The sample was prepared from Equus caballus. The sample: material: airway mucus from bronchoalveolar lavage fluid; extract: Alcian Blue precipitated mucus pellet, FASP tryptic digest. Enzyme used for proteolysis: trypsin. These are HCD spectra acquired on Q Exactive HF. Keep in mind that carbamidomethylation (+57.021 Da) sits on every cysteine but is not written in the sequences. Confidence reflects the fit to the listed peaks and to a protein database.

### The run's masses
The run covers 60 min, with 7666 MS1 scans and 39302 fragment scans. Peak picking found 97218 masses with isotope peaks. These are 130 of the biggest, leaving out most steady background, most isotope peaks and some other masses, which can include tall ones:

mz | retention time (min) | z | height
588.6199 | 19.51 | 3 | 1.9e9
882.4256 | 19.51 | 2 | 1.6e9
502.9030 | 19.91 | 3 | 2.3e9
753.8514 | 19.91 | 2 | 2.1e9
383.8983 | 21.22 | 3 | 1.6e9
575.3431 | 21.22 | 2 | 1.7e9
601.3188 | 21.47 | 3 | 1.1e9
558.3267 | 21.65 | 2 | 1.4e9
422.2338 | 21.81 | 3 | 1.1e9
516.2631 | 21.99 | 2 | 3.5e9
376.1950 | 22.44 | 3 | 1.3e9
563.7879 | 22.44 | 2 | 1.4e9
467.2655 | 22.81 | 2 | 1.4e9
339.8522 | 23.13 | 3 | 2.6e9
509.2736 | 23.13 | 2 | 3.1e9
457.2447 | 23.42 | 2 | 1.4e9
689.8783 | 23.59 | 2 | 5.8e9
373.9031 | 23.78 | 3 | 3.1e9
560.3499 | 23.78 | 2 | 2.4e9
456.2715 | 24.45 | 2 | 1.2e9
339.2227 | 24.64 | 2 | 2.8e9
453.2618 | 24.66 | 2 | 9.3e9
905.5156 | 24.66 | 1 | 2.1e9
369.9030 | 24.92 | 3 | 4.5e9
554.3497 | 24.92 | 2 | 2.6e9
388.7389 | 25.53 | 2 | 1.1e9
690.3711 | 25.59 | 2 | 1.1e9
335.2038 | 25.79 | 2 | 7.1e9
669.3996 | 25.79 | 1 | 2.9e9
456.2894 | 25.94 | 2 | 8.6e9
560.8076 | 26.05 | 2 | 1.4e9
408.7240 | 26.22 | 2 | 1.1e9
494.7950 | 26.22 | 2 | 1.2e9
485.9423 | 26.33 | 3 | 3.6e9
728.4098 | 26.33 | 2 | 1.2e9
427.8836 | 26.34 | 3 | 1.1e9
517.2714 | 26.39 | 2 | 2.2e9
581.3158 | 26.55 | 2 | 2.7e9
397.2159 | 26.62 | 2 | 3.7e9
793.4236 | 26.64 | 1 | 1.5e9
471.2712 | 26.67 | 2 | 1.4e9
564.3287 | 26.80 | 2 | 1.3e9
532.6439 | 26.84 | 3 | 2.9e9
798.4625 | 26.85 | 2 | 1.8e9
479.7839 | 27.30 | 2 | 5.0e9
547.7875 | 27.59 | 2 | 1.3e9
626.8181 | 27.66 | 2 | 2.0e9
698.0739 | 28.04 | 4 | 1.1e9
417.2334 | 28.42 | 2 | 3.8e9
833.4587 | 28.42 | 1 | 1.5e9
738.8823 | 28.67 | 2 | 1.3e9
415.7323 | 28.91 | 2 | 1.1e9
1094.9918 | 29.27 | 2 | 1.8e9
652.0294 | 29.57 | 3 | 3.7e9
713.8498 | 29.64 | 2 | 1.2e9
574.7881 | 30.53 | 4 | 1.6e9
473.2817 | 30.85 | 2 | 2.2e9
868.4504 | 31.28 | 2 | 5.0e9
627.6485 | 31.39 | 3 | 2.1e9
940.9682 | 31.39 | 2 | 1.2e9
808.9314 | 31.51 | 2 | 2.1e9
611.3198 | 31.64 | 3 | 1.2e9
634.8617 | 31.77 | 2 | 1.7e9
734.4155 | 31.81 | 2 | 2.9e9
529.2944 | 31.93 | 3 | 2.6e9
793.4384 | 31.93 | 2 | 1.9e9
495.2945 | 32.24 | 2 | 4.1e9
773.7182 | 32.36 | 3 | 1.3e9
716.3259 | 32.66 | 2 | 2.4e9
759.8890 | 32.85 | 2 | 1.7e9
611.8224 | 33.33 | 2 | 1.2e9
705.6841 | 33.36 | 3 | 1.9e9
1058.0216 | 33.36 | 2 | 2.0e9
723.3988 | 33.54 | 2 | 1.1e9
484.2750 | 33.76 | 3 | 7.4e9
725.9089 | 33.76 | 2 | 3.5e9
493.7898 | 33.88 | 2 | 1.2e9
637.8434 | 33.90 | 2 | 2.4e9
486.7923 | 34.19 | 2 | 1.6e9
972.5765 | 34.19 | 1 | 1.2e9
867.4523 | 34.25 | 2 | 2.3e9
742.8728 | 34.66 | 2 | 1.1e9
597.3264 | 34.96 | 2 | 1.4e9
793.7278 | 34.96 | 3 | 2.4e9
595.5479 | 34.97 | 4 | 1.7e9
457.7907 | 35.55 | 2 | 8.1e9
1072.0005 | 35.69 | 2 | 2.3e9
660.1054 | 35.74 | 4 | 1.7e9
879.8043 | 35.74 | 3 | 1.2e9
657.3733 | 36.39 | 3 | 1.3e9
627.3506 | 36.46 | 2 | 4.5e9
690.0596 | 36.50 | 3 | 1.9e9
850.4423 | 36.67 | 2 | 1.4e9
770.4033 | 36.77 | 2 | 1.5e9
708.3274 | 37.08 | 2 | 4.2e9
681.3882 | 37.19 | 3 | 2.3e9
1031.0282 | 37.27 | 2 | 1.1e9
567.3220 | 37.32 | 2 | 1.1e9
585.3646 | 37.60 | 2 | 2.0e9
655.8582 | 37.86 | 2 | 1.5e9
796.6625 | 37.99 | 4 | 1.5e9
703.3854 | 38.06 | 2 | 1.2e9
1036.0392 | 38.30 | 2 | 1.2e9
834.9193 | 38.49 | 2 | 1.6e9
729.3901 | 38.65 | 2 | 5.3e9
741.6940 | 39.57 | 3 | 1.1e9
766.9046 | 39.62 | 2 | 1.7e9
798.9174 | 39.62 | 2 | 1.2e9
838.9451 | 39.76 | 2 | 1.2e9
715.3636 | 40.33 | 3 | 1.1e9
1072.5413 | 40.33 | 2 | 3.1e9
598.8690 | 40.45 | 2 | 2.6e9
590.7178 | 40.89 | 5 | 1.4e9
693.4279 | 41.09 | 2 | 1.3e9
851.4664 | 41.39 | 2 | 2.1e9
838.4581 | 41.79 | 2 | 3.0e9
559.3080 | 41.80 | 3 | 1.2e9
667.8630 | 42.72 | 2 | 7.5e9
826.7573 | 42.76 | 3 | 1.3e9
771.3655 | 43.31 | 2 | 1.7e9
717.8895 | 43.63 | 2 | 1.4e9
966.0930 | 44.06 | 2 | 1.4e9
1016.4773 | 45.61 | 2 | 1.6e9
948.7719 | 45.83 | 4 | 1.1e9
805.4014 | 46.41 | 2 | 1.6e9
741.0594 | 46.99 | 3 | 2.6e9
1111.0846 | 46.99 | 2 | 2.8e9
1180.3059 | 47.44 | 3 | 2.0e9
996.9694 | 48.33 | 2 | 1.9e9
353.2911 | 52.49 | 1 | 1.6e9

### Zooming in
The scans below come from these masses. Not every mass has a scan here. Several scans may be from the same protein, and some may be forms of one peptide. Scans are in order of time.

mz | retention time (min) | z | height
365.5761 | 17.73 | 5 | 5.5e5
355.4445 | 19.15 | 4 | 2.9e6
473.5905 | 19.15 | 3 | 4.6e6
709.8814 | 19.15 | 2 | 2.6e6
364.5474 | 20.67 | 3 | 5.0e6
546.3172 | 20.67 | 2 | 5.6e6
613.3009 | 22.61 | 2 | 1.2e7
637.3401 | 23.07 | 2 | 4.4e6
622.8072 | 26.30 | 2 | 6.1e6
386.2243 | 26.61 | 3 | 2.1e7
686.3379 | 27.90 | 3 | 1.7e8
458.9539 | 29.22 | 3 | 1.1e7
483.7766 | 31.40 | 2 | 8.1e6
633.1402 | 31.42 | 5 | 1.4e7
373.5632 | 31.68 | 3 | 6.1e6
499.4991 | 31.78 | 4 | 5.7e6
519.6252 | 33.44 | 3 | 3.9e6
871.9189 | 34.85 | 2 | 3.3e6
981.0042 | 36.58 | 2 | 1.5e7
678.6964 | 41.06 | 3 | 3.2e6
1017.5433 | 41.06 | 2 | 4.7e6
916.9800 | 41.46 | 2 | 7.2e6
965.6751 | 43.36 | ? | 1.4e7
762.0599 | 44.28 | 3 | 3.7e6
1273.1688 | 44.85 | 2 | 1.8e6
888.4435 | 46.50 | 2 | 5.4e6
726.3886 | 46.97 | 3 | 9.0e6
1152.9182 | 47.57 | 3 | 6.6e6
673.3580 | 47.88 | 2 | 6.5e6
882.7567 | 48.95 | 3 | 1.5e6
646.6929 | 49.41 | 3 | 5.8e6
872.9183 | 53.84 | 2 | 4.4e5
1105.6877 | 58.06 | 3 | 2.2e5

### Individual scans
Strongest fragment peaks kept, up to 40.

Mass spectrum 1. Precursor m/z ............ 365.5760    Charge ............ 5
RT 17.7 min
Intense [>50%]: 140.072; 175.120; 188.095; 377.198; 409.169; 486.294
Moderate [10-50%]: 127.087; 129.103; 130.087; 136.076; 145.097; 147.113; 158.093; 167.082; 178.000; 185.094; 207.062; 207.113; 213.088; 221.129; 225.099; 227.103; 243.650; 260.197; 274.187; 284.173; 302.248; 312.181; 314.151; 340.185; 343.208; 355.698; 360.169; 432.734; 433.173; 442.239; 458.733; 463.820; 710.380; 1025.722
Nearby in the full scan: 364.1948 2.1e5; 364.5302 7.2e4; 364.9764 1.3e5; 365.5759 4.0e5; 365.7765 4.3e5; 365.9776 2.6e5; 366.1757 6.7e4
Best hit: none found

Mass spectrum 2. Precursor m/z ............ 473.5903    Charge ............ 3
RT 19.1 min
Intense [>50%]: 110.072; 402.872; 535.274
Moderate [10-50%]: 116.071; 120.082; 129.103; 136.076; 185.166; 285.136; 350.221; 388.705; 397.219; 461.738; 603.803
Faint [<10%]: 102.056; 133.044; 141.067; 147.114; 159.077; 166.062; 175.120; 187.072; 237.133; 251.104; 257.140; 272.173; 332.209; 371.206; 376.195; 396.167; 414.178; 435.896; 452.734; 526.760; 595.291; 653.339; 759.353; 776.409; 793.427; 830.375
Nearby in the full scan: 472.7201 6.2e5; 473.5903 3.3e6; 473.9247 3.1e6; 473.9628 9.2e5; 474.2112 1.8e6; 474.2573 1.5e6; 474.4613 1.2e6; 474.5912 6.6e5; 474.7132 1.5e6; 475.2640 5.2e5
Best hit: LVHFEPHMRPR, very high, 99%
Source protein: Mitochondrial amidoxime reducing component 1 (MTARC1, A0A3Q2HLT2)
Annotated peaks: 175.120 (y1); 272.173 (y2); 793.427 (y6); 397.219 (y6++); 461.738 (y7++); 535.274 (y8++); 603.803 (y9++); 402.872 (y9+++); 653.339 (y10++); 435.896 (y10+++); 350.221 (b3); 776.409 (y6-NH3); 388.705 (y6-NH3++); 452.734 (y7-H2O++); 526.760 (y8-NH3++); 595.291 (y9-NH3++); 332.209 (b3-H2O); 185.166 (a2); 257.140 (int. HF-CO); 285.136 (int. HF); 396.167 (int. HFE-H2O); 414.178 (int. HFE); 102.056 (Imm-E); 110.072 (Imm-H); 120.082 (Imm-F)

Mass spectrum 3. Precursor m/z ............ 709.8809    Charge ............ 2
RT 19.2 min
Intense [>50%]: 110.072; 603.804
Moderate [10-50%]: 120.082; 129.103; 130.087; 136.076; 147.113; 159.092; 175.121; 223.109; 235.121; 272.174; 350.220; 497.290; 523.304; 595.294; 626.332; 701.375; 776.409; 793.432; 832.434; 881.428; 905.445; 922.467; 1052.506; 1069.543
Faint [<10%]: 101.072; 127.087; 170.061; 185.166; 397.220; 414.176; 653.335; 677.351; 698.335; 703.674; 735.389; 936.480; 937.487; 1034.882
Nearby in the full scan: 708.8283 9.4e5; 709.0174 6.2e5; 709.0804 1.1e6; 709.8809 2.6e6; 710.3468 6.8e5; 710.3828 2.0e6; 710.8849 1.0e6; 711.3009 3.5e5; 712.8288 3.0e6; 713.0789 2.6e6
Same neutral mass as scan 2, at another charge and at about the same time. Recurring here: scan 2's b3, y1, y2, y6, y6++, y9++ and y10++.
Best hit: LVHFEPHMRPR, very high, 99%
Source protein: Mitochondrial amidoxime reducing component 1 (MTARC1, A0A3Q2HLT2)
Annotated peaks: 175.121 (y1); 272.174 (y2); 793.432 (y6); 397.220 (y6++); 922.467 (y7); 1069.543 (y8); 603.804 (y9++); 653.335 (y10++); 350.220 (b3); 497.290 (b4); 626.332 (b5); 776.409 (y6-NH3); 905.445 (y7-NH3); 1052.506 (y8-NH3); 595.294 (y9-NH3++); 185.166 (a2); 701.375 (precursor-NH3++); 235.121 (int. PH); 414.176 (int. HFE); 110.072 (Imm-H); 120.082 (Imm-F)

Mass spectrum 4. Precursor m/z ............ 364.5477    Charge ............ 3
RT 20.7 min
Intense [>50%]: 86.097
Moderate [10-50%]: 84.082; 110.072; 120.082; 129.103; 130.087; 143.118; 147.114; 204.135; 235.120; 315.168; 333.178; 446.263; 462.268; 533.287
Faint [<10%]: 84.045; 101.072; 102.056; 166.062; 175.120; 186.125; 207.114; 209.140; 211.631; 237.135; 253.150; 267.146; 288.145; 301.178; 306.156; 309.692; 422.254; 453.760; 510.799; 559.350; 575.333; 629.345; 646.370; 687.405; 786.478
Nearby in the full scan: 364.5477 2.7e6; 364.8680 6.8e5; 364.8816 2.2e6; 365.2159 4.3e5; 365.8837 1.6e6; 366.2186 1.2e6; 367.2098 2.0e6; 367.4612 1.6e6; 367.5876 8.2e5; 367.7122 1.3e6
Best hit: APHVQLIEGK, very high, 99%
Source protein: Protein 4.1 (EPB41L2, A0A3Q2LMX0)
Annotated peaks: 147.114 (y1); 204.135 (y2); 333.178 (y3); 446.263 (y4); 559.350 (y5); 687.405 (y6); 786.478 (y7); 462.268 (y8++); 510.799 (y9++); 306.156 (b3); 533.287 (b5); 267.146 (b5++); 646.370 (b6); 129.103 (y1-H2O); 130.087 (y1-NH3); 186.125 (y2-H2O); 315.168 (y3-H2O); 453.760 (y8-NH3++); 288.145 (b3-H2O); 629.345 (b6-NH3); 209.140 (int. HV-CO); 235.120 (int. PH); 237.135 (int. HV); 575.333 (int. PHVQL); 84.045 (Imm-E-H2O); 84.082 (Imm-K-NH3); 86.097 (Imm-L/I); 101.072 (Imm-Q); 102.056 (Imm-E); 110.072 (Imm-H)

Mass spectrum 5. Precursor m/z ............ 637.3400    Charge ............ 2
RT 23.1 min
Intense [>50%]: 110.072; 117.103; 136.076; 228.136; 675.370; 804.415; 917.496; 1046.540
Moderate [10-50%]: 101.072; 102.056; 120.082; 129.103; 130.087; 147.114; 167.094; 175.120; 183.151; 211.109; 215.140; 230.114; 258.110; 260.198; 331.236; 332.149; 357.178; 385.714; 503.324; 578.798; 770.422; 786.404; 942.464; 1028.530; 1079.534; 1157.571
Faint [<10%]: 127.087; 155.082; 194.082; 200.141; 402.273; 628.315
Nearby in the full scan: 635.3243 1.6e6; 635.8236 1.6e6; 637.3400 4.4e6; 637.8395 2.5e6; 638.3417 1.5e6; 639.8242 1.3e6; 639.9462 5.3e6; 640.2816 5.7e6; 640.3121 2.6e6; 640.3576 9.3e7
Best hit: VQELEGDTAALK, very high, 99%
Source protein: Bone marrow stromal antigen 2 (BST2, A0A9L0TJT0)
Annotated peaks: 147.114 (y1); 260.198 (y2); 331.236 (y3); 402.273 (y4); 503.324 (y5); 675.370 (y7); 804.415 (y8); 917.496 (y9); 1046.540 (y10); 228.136 (b2); 357.178 (b3); 129.103 (y1-H2O); 130.087 (y1-NH3); 786.404 (y8-H2O); 1028.530 (y10-H2O); 1157.571 (y11-NH3); 578.798 (y11-H2O++); 211.109 (b2-NH3); 200.141 (a2); 230.114 (int. QE-CO); 258.110 (int. QE); 101.072 (Imm-Q); 102.056 (Imm-E)

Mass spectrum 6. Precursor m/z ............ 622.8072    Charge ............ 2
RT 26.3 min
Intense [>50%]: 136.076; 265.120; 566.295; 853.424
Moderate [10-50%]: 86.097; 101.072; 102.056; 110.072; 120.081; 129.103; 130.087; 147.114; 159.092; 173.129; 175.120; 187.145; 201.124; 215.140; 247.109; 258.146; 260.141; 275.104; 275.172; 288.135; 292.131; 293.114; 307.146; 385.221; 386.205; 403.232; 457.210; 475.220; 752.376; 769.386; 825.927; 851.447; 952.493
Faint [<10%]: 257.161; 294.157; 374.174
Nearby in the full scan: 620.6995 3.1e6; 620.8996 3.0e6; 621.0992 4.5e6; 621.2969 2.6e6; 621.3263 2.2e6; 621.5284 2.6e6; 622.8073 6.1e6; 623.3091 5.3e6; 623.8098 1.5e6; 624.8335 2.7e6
Best hit: EYVTWYQQK, very high, 99%
Source protein: Immmunoglobulin lambda light chain variable region (IGL, A0A0A1E6C6)
Annotated peaks: 147.114 (y1); 275.172 (y2); 403.232 (y3); 566.295 (y4); 752.376 (y5); 853.424 (y6); 952.493 (y7); 293.114 (b2); 129.103 (y1-H2O); 130.087 (y1-NH3); 257.161 (y2-H2O); 258.146 (y2-NH3); 385.221 (y3-H2O); 386.205 (y3-NH3); 275.104 (b2-H2O); 374.174 (b3-H2O); 475.220 (b4-H2O); 102.056 (a1); 265.120 (a2); 173.129 (int. VT-CO); 201.124 (int. VT); 260.141 (int. TW-CO); 288.135 (int. TW); 292.131 (int. YQ); 101.072 (Imm-Q); 136.076 (Imm-Y); 159.092 (Imm-W)

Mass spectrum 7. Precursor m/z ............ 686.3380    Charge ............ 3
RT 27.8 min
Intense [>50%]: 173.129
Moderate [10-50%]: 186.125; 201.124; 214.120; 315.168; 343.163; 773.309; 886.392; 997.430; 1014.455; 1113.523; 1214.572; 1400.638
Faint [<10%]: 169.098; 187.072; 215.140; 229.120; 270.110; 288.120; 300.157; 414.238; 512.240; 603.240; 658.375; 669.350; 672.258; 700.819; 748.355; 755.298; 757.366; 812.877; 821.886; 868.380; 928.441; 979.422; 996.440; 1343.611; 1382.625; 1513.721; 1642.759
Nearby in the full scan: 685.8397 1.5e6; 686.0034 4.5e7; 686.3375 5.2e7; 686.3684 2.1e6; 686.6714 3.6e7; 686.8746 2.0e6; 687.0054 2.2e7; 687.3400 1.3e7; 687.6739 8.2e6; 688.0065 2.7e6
Best hit: KELDGLWSFRADFSDNR selected as M+1, low, 50%
Source protein: Beta-glucuronidase (GUSB, F7CWM6), if the peptide is right
Annotated peaks: 1400.638 (y11); 700.819 (y11++); 1513.721 (y12); 757.366 (y12++); 1382.625 (y11-H2O); 748.355 (y12-H2O++)

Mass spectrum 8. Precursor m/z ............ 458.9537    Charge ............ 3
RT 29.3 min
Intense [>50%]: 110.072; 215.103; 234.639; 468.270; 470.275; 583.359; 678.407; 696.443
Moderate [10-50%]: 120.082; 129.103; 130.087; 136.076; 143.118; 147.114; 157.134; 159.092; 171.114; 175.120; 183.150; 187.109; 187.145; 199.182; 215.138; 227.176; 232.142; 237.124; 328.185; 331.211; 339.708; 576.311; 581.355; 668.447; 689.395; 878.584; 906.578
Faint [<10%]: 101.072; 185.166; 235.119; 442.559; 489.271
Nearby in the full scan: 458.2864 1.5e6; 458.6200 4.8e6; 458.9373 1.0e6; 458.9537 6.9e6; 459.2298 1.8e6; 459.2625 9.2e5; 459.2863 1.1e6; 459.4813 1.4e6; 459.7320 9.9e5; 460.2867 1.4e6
Best hit: VRVDLLPLHVGR selected as M+1, very high, 99%
Source protein: Protein-glutamine gamma-glutamyltransferase 2 (TGM2, A0A9L0SSX2)
Annotated peaks: 175.120 (y1); 232.142 (y2); 331.211 (y3); 468.270 (y4); 234.639 (y4++); 581.355 (y5); 678.407 (y6); 339.708 (y6++); 470.275 (b4); 583.359 (b5); 696.443 (b6); 906.578 (b8); 120.082 (b2-NH3++); 668.447 (a6); 878.584 (a8); 187.109 (int. VD-CO); 199.182 (int. LL-CO); 215.103 (int. VD); 227.176 (int. LL); 328.185 (int. VDL); 110.072 (Imm-H)

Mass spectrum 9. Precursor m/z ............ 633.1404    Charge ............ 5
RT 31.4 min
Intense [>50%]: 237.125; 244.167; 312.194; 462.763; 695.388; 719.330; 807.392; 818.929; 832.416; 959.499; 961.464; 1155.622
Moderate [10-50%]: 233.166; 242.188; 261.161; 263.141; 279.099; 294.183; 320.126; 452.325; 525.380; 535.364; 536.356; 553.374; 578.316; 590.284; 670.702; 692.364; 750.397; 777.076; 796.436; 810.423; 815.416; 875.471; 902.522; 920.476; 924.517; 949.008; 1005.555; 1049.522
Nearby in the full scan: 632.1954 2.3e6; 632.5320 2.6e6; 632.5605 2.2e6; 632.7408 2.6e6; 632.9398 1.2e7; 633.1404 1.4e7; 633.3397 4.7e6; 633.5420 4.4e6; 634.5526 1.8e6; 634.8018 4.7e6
Best hit: no reliable match

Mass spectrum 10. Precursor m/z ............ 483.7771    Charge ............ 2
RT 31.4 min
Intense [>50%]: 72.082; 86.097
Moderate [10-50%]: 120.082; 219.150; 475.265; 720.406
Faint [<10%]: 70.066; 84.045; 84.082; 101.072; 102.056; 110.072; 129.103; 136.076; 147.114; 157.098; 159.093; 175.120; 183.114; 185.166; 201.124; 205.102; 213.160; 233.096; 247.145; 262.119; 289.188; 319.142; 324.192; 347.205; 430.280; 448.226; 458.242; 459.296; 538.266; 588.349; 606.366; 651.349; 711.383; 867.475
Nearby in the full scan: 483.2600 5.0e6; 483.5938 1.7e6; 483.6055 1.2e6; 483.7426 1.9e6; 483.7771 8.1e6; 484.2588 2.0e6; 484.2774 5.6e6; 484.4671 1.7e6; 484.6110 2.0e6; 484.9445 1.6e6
Best hit: VFNFGLAAK, very high, 99%
Source protein: AIG1-type G domain-containing protein (A0A3Q2L588)
Annotated peaks: 147.114 (y1); 289.188 (y3); 459.296 (y5); 606.366 (y6); 720.406 (y7); 867.475 (y8); 247.145 (b2); 129.103 (y1-H2O); 201.124 (y2-NH3); 219.150 (a2); 475.265 (precursor-NH3++); 262.119 (int. FN); 319.142 (int. NFG); 72.082 (Imm-V); 84.082 (Imm-K-NH3); 86.097 (Imm-L/I); 120.082 (Imm-F)

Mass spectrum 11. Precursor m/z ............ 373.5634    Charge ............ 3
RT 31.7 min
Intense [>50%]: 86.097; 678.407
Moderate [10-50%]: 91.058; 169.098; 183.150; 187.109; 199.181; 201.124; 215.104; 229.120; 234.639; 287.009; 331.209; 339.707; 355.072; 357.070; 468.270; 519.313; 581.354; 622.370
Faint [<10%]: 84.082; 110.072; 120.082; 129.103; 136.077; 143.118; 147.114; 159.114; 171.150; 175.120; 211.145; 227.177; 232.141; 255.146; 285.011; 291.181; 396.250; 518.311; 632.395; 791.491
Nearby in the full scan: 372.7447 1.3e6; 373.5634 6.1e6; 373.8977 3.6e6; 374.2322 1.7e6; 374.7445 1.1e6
Best hit: VDLLPLHVGR, very high, 99%
Source protein: Protein-glutamine gamma-glutamyltransferase 2 (TGM2, A0A9L0SSX2)
Annotated peaks: 175.120 (y1); 232.141 (y2); 331.209 (y3); 468.270 (y4); 234.639 (y4++); 581.354 (y5); 291.181 (y5++); 678.407 (y6); 339.707 (y6++); 791.491 (y7); 396.250 (y7++); 215.104 (b2); 187.109 (a2); 183.150 (int. LP-CO); 199.181 (int. LL-CO); 201.124 (int. DL-CO); 211.145 (int. LP); 227.177 (int. LL); 229.120 (int. DL); 86.097 (Imm-L/I); 110.072 (Imm-H)

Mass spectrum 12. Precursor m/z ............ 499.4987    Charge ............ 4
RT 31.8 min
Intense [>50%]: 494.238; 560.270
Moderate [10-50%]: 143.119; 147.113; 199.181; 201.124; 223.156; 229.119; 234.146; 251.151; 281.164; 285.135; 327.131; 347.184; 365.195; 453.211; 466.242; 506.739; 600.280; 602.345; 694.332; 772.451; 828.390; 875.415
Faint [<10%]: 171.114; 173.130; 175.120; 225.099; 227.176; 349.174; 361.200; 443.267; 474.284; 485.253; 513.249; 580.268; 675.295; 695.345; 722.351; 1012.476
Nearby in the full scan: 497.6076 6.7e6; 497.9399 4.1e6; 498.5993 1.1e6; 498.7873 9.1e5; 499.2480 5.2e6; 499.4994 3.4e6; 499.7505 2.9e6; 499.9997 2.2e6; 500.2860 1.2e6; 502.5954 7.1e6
Best hit: HLNEIDLFHSIDPNDSK selected as M+1, very high, 99%
Source protein: Prostaglandin E synthase 3 (PTGES3, A0A5F5PMH8)
Annotated peaks: 147.113 (y1); 234.146 (y2); 349.174 (y3); 560.270 (y5); 675.295 (y6); 875.415 (y8); 1012.476 (y9); 506.739 (y9++); 694.332 (y12++); 251.151 (b2); 365.195 (b3); 494.238 (b4); 722.351 (b6); 347.184 (b3-H2O); 223.156 (a2); 466.242 (a4); 173.130 (int. SI-CO); 201.124 (int. SI); 225.099 (int. HS); 229.119 (int. ID); 285.135 (int. FH); 327.131 (int. DPN); 453.211 (int. HSID); 485.253 (int. LFHS); 513.249 (int. DLFH)

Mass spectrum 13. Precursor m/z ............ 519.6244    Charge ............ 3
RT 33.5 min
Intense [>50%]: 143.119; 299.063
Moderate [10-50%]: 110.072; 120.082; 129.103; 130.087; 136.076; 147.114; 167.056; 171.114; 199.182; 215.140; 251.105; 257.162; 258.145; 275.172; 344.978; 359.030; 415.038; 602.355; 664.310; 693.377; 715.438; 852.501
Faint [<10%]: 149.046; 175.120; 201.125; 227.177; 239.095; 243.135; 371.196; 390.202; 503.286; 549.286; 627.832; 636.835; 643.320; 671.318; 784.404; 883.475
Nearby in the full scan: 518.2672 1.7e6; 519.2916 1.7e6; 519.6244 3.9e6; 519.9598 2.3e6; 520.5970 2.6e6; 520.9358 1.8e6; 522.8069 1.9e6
Best hit: GLLEQYHLVLDQK selected as M+1, very high, 99%
Source protein: Beta-glucuronidase (GUSB, F7CWM6)
Annotated peaks: 147.114 (y1); 275.172 (y2); 390.202 (y3); 503.286 (y4); 602.355 (y5); 715.438 (y6); 852.501 (y7); 636.835 (y10++); 693.377 (y11++); 171.114 (b2); 129.103 (y1-H2O); 130.087 (y1-NH3); 257.162 (y2-H2O); 258.145 (y2-NH3); 627.832 (y10-H2O++); 143.119 (a2); 199.182 (int. LL-CO); 215.140 (int. LE-CO); 227.177 (int. LL); 243.135 (int. LE); 371.196 (int. LEQ); 110.072 (Imm-H); 136.076 (Imm-Y)

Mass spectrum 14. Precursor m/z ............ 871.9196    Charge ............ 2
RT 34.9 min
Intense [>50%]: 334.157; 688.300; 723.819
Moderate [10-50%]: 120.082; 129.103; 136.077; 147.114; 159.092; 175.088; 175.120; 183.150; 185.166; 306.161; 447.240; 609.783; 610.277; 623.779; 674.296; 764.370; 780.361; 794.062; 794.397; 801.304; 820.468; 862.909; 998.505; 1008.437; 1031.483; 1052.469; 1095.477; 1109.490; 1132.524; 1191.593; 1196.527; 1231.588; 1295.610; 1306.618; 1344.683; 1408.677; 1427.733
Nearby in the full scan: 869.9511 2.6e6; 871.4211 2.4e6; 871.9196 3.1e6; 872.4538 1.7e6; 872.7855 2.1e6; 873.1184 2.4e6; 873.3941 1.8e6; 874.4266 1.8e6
Best hit: FWLVTSEDGNM(+15.99)VTAR selected as M+1, very high, 99%
Source protein: Mitochondrial amidoxime reducing component 1 (MTARC1, A0A3Q2HLT2)
Annotated peaks: 175.120 (y1); 764.370 (y7); 1008.437 (y9); 1095.477 (y10); 1196.527 (y11); 1408.677 (y13); 334.157 (b2); 447.240 (b3); 1031.483 (y10-CH4SO); 1132.524 (y11-CH4SO); 1231.588 (y12-CH4SO); 1344.683 (y13-CH4SO); 306.161 (a2); 862.909 (precursor-NH3++); 120.082 (Imm-F); 159.092 (Imm-W)

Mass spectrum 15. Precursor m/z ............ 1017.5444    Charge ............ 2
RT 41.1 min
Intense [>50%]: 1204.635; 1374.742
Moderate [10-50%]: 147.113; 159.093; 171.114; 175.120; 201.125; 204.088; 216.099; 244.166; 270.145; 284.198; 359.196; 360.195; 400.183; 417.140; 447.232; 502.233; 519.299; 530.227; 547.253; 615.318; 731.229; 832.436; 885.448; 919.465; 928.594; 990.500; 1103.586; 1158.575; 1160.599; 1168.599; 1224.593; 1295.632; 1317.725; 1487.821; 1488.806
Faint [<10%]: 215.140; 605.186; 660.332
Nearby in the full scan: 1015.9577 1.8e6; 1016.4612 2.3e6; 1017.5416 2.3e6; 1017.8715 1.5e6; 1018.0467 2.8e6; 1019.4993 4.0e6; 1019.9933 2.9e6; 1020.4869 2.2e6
Best hit: LGNDFLGITLASSQAVSNAR, very high, 99%
Source protein: Glyoxalase domain-containing protein 4 (GLOD4, K9KCF1)
Annotated peaks: 175.120 (y1); 360.195 (y3); 447.232 (y4); 832.436 (y8); 919.465 (y9); 990.500 (y10); 1103.586 (y11); 1204.635 (y12); 1317.725 (y13); 1374.742 (y14); 1487.821 (y15); 171.114 (b2); 400.183 (b4); 547.253 (b5); 660.332 (b6); 530.227 (b5-NH3); 215.140 (int. IT); 216.099 (int. SQ); 284.198 (int. LGI); 359.196 (int. LASS)

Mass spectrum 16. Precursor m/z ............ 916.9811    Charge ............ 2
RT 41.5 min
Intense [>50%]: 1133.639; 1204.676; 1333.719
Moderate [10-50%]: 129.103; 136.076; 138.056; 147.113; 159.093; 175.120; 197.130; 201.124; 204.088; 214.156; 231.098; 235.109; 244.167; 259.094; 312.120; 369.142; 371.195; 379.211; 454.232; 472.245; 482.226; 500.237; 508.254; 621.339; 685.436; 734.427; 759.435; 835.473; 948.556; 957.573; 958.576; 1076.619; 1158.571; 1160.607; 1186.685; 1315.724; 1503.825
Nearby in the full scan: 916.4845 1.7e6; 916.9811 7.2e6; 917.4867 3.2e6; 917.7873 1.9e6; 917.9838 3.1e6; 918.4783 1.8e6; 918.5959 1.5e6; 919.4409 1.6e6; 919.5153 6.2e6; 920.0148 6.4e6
Best hit: EEAGLEAGQLTIIEGFR, very high, 99%
Source protein: Bis(5'-nucleosyl)-tetraphosphatase [asymmetrical] (NUDT2, F6ZSS7)
Annotated peaks: 175.120 (y1); 379.211 (y3); 508.254 (y4); 621.339 (y5); 734.427 (y6); 835.473 (y7); 948.556 (y8); 1076.619 (y9); 1133.639 (y10); 1204.676 (y11); 1333.719 (y12); 1503.825 (y14); 259.094 (b2); 500.237 (b5); 312.120 (b3-H2O); 369.142 (b4-H2O); 482.226 (b5-H2O); 231.098 (a2); 472.245 (a5); 371.195 (int. EAGL)

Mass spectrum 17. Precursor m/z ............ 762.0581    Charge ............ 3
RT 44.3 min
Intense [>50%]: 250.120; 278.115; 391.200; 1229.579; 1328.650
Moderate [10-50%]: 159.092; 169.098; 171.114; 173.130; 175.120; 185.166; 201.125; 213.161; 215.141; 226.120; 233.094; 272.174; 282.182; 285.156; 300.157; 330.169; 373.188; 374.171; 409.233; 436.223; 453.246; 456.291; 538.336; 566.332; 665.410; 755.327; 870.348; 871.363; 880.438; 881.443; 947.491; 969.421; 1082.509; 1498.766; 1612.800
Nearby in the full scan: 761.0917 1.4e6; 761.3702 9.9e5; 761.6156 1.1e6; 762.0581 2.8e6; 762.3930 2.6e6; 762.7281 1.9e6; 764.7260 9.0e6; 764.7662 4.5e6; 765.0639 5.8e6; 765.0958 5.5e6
Best hit: NYLPAINGIVFLVDCADHPR, very high, 99%
Source protein: small monomeric GTPase (SAR1A, F7BD89)
Annotated peaks: 175.120 (y1); 272.174 (y2); 409.233 (y3); 755.327 (y6); 969.421 (y8); 1082.509 (y9); 1229.579 (y10); 1328.650 (y11); 1498.766 (y13); 1612.800 (y14); 947.491 (y17++); 278.115 (b2); 391.200 (b3); 373.188 (b3-H2O); 374.171 (b3-NH3); 250.120 (a2); 169.098 (int. PA); 171.114 (int. GI); 185.166 (int. IV-CO); 213.161 (int. IV); 282.182 (int. LPA); 285.156 (int. ING); 453.246 (int. PAING); 566.332 (int. PAINGI)

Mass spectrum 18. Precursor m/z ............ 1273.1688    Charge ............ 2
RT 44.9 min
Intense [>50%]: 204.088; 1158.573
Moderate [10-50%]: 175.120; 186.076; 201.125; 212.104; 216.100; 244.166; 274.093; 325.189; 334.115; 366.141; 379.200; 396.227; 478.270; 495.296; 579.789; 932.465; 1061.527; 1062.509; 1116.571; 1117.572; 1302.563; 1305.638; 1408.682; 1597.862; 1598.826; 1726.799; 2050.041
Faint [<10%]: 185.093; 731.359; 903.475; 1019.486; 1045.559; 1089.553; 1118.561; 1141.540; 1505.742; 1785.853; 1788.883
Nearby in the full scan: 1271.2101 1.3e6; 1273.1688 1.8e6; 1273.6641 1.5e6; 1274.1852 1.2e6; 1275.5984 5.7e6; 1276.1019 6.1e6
Best hit: NPLAVPLLGCTFTVEGAGLTEEQK selected as M+1, high, 90%
Source protein: Protein-glutamine gamma-glutamyltransferase 2 (TGM2, A0A9L0SSX2)
Annotated peaks: 932.465 (y9); 1061.527 (y10); 1408.682 (y13); 1726.799 (y16); 2050.041 (y19); 212.104 (b2); 325.189 (b3); 396.227 (b4); 495.296 (b5); 1158.573 (y22-NH3++); 379.200 (b4-NH3); 478.270 (b5-NH3)

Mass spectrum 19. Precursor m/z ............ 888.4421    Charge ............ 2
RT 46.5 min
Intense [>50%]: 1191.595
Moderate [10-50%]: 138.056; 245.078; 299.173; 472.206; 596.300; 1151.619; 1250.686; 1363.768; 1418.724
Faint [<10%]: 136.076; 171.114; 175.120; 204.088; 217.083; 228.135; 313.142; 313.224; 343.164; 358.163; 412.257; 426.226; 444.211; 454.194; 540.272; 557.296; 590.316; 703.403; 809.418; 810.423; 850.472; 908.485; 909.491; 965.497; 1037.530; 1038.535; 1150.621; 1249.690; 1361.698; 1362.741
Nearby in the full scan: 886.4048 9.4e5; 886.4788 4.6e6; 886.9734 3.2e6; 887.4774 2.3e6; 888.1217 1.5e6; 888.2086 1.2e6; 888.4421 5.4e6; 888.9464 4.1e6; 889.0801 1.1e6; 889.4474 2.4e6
Best hit: DELGGLPEDFLNSLEK, very high, 99%
Source protein: Thimet oligopeptidase (THOP1, A0A9L0TP23)
Annotated peaks: 590.316 (y5); 703.403 (y6); 850.472 (y7); 965.497 (y8); 1191.595 (y10); 596.300 (y10++); 1361.698 (y12); 1418.724 (y13); 245.078 (b2); 358.163 (b3); 472.206 (b5); 454.194 (b5-H2O); 217.083 (a2); 444.211 (a5); 171.114 (int. LG); 228.135 (int. LN)

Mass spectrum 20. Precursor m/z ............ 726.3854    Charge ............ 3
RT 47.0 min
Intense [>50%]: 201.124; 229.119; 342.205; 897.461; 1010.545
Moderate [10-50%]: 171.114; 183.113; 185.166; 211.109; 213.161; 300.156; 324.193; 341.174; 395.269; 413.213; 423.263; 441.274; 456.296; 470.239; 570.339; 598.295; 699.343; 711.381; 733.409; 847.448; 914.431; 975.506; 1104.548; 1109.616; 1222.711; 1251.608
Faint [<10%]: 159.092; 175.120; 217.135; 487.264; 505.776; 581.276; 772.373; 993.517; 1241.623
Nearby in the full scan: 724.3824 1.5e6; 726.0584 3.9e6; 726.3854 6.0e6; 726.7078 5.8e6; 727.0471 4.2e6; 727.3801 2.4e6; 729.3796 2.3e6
Best hit: not identified
A peptide near this m/z would explain some peaks: EVLVLWLQGHEK (2+, m/z 725.91): 229.119 (b2); 342.205 (b3); 413.213 (y3); 441.274 (b4); 470.239 (y4); 598.295 (y5); 711.381 (y6); 897.461 (y7); 1010.545 (y8); 1109.616 (y9)

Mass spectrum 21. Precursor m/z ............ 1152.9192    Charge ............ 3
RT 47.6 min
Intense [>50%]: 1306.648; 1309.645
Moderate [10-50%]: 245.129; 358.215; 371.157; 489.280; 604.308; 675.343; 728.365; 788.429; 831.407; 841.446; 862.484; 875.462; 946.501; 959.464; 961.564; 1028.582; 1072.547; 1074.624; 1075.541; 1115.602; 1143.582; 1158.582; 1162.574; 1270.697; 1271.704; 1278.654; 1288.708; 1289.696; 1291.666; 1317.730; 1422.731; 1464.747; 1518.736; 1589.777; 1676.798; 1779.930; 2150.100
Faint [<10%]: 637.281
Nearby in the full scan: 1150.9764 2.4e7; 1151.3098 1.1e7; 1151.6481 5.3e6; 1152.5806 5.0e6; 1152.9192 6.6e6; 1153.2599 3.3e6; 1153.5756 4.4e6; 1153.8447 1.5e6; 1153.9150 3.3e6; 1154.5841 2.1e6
Best hit: DVFRPTDQIAYPDASPFLIFSEASLADLNSR selected as M+1, very high, 99%
Source protein: Mitochondrial amidoxime reducing component 1 (MTARC1, A0A3Q2HLT2)
Annotated peaks: 489.280 (y4); 604.308 (y5); 675.343 (y6); 788.429 (y7); 875.462 (y8); 946.501 (y9); 1075.541 (y10); 1162.574 (y11); 1309.645 (y12); 1422.731 (y13); 1779.930 (y16); 2150.100 (y20); 831.407 (b7); 959.464 (b8); 1072.547 (b9); 1143.582 (b10); 1306.648 (b11); 1518.736 (b13); 1589.777 (b14); 1676.798 (b15); 1278.654 (a11); 245.129 (int. PF); 358.215 (int. PFL); 371.157 (int. PDAS)

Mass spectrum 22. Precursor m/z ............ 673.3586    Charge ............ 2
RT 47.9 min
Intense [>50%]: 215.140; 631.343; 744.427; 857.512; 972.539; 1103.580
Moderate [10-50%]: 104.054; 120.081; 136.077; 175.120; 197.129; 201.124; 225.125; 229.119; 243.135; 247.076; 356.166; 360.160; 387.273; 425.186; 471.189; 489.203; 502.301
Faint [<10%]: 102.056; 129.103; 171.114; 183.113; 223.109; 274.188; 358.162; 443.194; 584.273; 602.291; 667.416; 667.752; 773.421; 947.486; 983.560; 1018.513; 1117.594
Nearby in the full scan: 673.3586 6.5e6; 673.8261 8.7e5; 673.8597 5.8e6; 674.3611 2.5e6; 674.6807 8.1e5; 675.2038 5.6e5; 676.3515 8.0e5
Best hit: ELMDLIEDLVR, very high, 99%
Source protein: AIG1-type G domain-containing protein (LOC100057398, A0A9L0T1D3)
Annotated peaks: 175.120 (y1); 274.188 (y2); 387.273 (y3); 502.301 (y4); 631.343 (y5); 744.427 (y6); 857.512 (y7); 972.539 (y8); 1103.580 (y9); 243.135 (b2); 489.203 (b4); 602.291 (b5); 225.125 (b2-H2O); 356.166 (b3-H2O); 471.189 (b4-H2O); 584.273 (b5-H2O); 102.056 (a1); 215.140 (a2); 201.124 (int. DL-CO); 229.119 (int. DL); 247.076 (int. MD); 358.162 (int. IED); 360.160 (int. LMD); 104.054 (Imm-M)

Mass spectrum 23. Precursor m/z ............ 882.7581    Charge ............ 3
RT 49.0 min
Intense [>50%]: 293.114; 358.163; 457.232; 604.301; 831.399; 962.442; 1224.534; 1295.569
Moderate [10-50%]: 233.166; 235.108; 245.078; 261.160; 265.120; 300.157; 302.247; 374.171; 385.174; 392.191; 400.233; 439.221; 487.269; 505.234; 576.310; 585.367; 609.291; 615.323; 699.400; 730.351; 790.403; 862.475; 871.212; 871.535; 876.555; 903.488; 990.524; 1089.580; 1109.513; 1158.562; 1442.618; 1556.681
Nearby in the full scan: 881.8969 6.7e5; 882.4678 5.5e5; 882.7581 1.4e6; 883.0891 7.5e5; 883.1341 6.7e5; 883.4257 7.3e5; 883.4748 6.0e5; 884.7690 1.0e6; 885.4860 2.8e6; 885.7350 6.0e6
Best hit: EYVVGELIWNFADFMTDQSPQR selected as M+1, very high, 99%
Source protein: Beta-glucuronidase (GUSB, F7CWM6)
Annotated peaks: 400.233 (y3); 487.269 (y4); 615.323 (y5); 730.351 (y6); 831.399 (y7); 962.442 (y8); 1109.513 (y9); 1224.534 (y10); 1295.569 (y11); 1556.681 (y13); 293.114 (b2); 790.403 (b7); 903.488 (b8); 1089.580 (b9); 374.171 (b3-H2O); 265.120 (a2); 300.157 (int. GEL)

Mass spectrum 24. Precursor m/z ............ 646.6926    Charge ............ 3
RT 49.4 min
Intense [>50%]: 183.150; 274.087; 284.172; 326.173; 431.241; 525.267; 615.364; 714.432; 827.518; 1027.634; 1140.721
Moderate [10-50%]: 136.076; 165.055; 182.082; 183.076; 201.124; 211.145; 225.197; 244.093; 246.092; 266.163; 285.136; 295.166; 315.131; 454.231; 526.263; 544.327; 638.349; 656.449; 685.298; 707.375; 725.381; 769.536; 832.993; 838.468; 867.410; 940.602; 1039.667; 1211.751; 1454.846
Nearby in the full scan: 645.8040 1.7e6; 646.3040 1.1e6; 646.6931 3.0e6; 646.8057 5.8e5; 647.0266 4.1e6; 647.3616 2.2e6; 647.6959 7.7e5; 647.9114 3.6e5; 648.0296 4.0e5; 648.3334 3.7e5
Best hit: (+42.01)-ACPLDQAISLLVAIFHK, very high, 99%
Source protein: Protein S100-A6 (S100A6, O77691)
Annotated peaks: 284.172 (y2); 431.241 (y3); 544.327 (y4); 615.364 (y5); 714.432 (y6); 827.518 (y7); 940.602 (y8); 1027.634 (y9); 1140.721 (y10); 1211.751 (y11); 1454.846 (y13); 832.993 (y15++); 274.087 (b2); 266.163 (y2-H2O); 246.092 (a2); 183.150 (int. PL-CO); 201.124 (int. IS); 211.145 (int. PL); 244.093 (int. DQ); 285.136 (int. FH); 315.131 (int. DQA); 326.173 (int. PLD); 454.231 (int. PLDQ); 525.267 (int. PLDQA); 638.349 (int. PLDQAI)

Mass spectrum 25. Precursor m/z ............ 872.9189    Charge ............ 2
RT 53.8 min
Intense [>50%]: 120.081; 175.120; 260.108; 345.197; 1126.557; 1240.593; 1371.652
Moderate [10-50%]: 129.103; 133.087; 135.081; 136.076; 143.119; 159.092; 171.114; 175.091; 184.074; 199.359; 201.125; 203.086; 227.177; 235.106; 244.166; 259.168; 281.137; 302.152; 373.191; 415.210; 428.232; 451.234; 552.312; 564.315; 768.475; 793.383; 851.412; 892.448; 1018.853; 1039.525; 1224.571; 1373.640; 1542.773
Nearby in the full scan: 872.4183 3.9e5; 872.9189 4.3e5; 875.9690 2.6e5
Best hit: unassigned

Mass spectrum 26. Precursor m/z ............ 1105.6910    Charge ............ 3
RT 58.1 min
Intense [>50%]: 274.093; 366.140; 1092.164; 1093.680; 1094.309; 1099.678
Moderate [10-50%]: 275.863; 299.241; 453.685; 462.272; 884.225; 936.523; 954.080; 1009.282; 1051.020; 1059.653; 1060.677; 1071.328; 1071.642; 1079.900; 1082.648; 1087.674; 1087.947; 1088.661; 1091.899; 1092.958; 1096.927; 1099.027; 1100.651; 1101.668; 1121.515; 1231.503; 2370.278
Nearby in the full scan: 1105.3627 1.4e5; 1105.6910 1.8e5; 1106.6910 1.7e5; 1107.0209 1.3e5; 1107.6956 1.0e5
Best hit: unknown

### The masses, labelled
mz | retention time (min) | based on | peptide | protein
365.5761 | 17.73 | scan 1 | not assigned | -
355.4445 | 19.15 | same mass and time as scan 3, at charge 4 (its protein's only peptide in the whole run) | LVHFEPHMRPR | MTARC1 (rests on one peptide)
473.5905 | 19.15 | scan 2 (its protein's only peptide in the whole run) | LVHFEPHMRPR | MTARC1 (rests on one peptide)
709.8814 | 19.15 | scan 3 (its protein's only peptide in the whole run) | LVHFEPHMRPR | MTARC1 (rests on one peptide)
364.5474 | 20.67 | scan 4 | APHVQLIEGK | EPB41L2
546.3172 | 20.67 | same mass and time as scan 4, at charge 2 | APHVQLIEGK | EPB41L2
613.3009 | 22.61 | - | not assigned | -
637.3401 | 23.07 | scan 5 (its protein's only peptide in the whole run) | VQELEGDTAALK | BST2 (rests on one peptide)
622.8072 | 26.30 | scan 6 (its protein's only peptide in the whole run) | EYVTWYQQK | IGL (rests on one peptide)
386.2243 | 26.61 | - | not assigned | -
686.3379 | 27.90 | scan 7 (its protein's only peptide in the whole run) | KELDGLWSFRADFSDNR selected as M+1 (only a guess) | GUSB, if the peptide is right (rests on one peptide)
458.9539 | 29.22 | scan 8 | VRVDLLPLHVGR selected as M+1 | TGM2
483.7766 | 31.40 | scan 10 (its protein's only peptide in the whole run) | VFNFGLAAK | AIG1-type G domain-containing protein (A0A3Q2L588) (rests on one peptide)
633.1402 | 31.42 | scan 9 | not assigned | -
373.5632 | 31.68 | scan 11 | VDLLPLHVGR | TGM2
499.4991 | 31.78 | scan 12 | HLNEIDLFHSIDPNDSK selected as M+1 | PTGES3
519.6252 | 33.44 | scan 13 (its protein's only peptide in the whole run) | GLLEQYHLVLDQK selected as M+1 | GUSB (rests on one peptide)
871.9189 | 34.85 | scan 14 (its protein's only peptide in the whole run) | FWLVTSEDGNM(+15.99)VTAR selected as M+1 | MTARC1 (rests on one peptide)
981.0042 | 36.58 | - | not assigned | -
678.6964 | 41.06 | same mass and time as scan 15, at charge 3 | LGNDFLGITLASSQAVSNAR | GLOD4
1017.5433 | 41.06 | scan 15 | LGNDFLGITLASSQAVSNAR | GLOD4
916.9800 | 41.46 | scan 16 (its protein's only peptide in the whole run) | EEAGLEAGQLTIIEGFR | NUDT2 (rests on one peptide)
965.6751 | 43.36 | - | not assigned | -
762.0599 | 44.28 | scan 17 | NYLPAINGIVFLVDCADHPR | SAR1A
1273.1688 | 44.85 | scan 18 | NPLAVPLLGCTFTVEGAGLTEEQK selected as M+1 | TGM2
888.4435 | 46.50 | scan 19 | DELGGLPEDFLNSLEK | THOP1
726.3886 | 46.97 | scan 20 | not assigned | -
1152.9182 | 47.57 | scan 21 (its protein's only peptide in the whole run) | DVFRPTDQIAYPDASPFLIFSEASLADLNSR selected as M+1 | MTARC1 (rests on one peptide)
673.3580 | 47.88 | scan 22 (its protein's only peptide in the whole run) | ELMDLIEDLVR | AIG1-type G domain-containing protein (A0A9L0T1D3) (rests on one peptide)
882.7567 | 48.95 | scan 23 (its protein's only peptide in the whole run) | EYVVGELIWNFADFMTDQSPQR selected as M+1 | GUSB (rests on one peptide)
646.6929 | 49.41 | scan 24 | (+42.01)-ACPLDQAISLLVAIFHK | S100A6
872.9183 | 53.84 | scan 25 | not assigned | -
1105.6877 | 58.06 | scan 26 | not assigned | -

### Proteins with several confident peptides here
- Scans 2, 3, 14 and 21: 3 peptides of Mitochondrial amidoxime reducing component 1 (MTARC1, A0A3Q2HLT2). These scans cover residues 92-106, 179-189 and 196-226 of its 336 residues.
- Scans 8, 11 and 18: 3 peptides of Protein-glutamine gamma-glutamyltransferase 2 (TGM2, A0A9L0SSX2). These scans cover residues 530-553 and 569-580 of its 606 residues.
- Scans 13 and 23: 2 peptides of Beta-glucuronidase (GUSB, F7CWM6). These scans cover residues 605-617 and 620-641 of its 693 residues. Scan 7 may belong here too.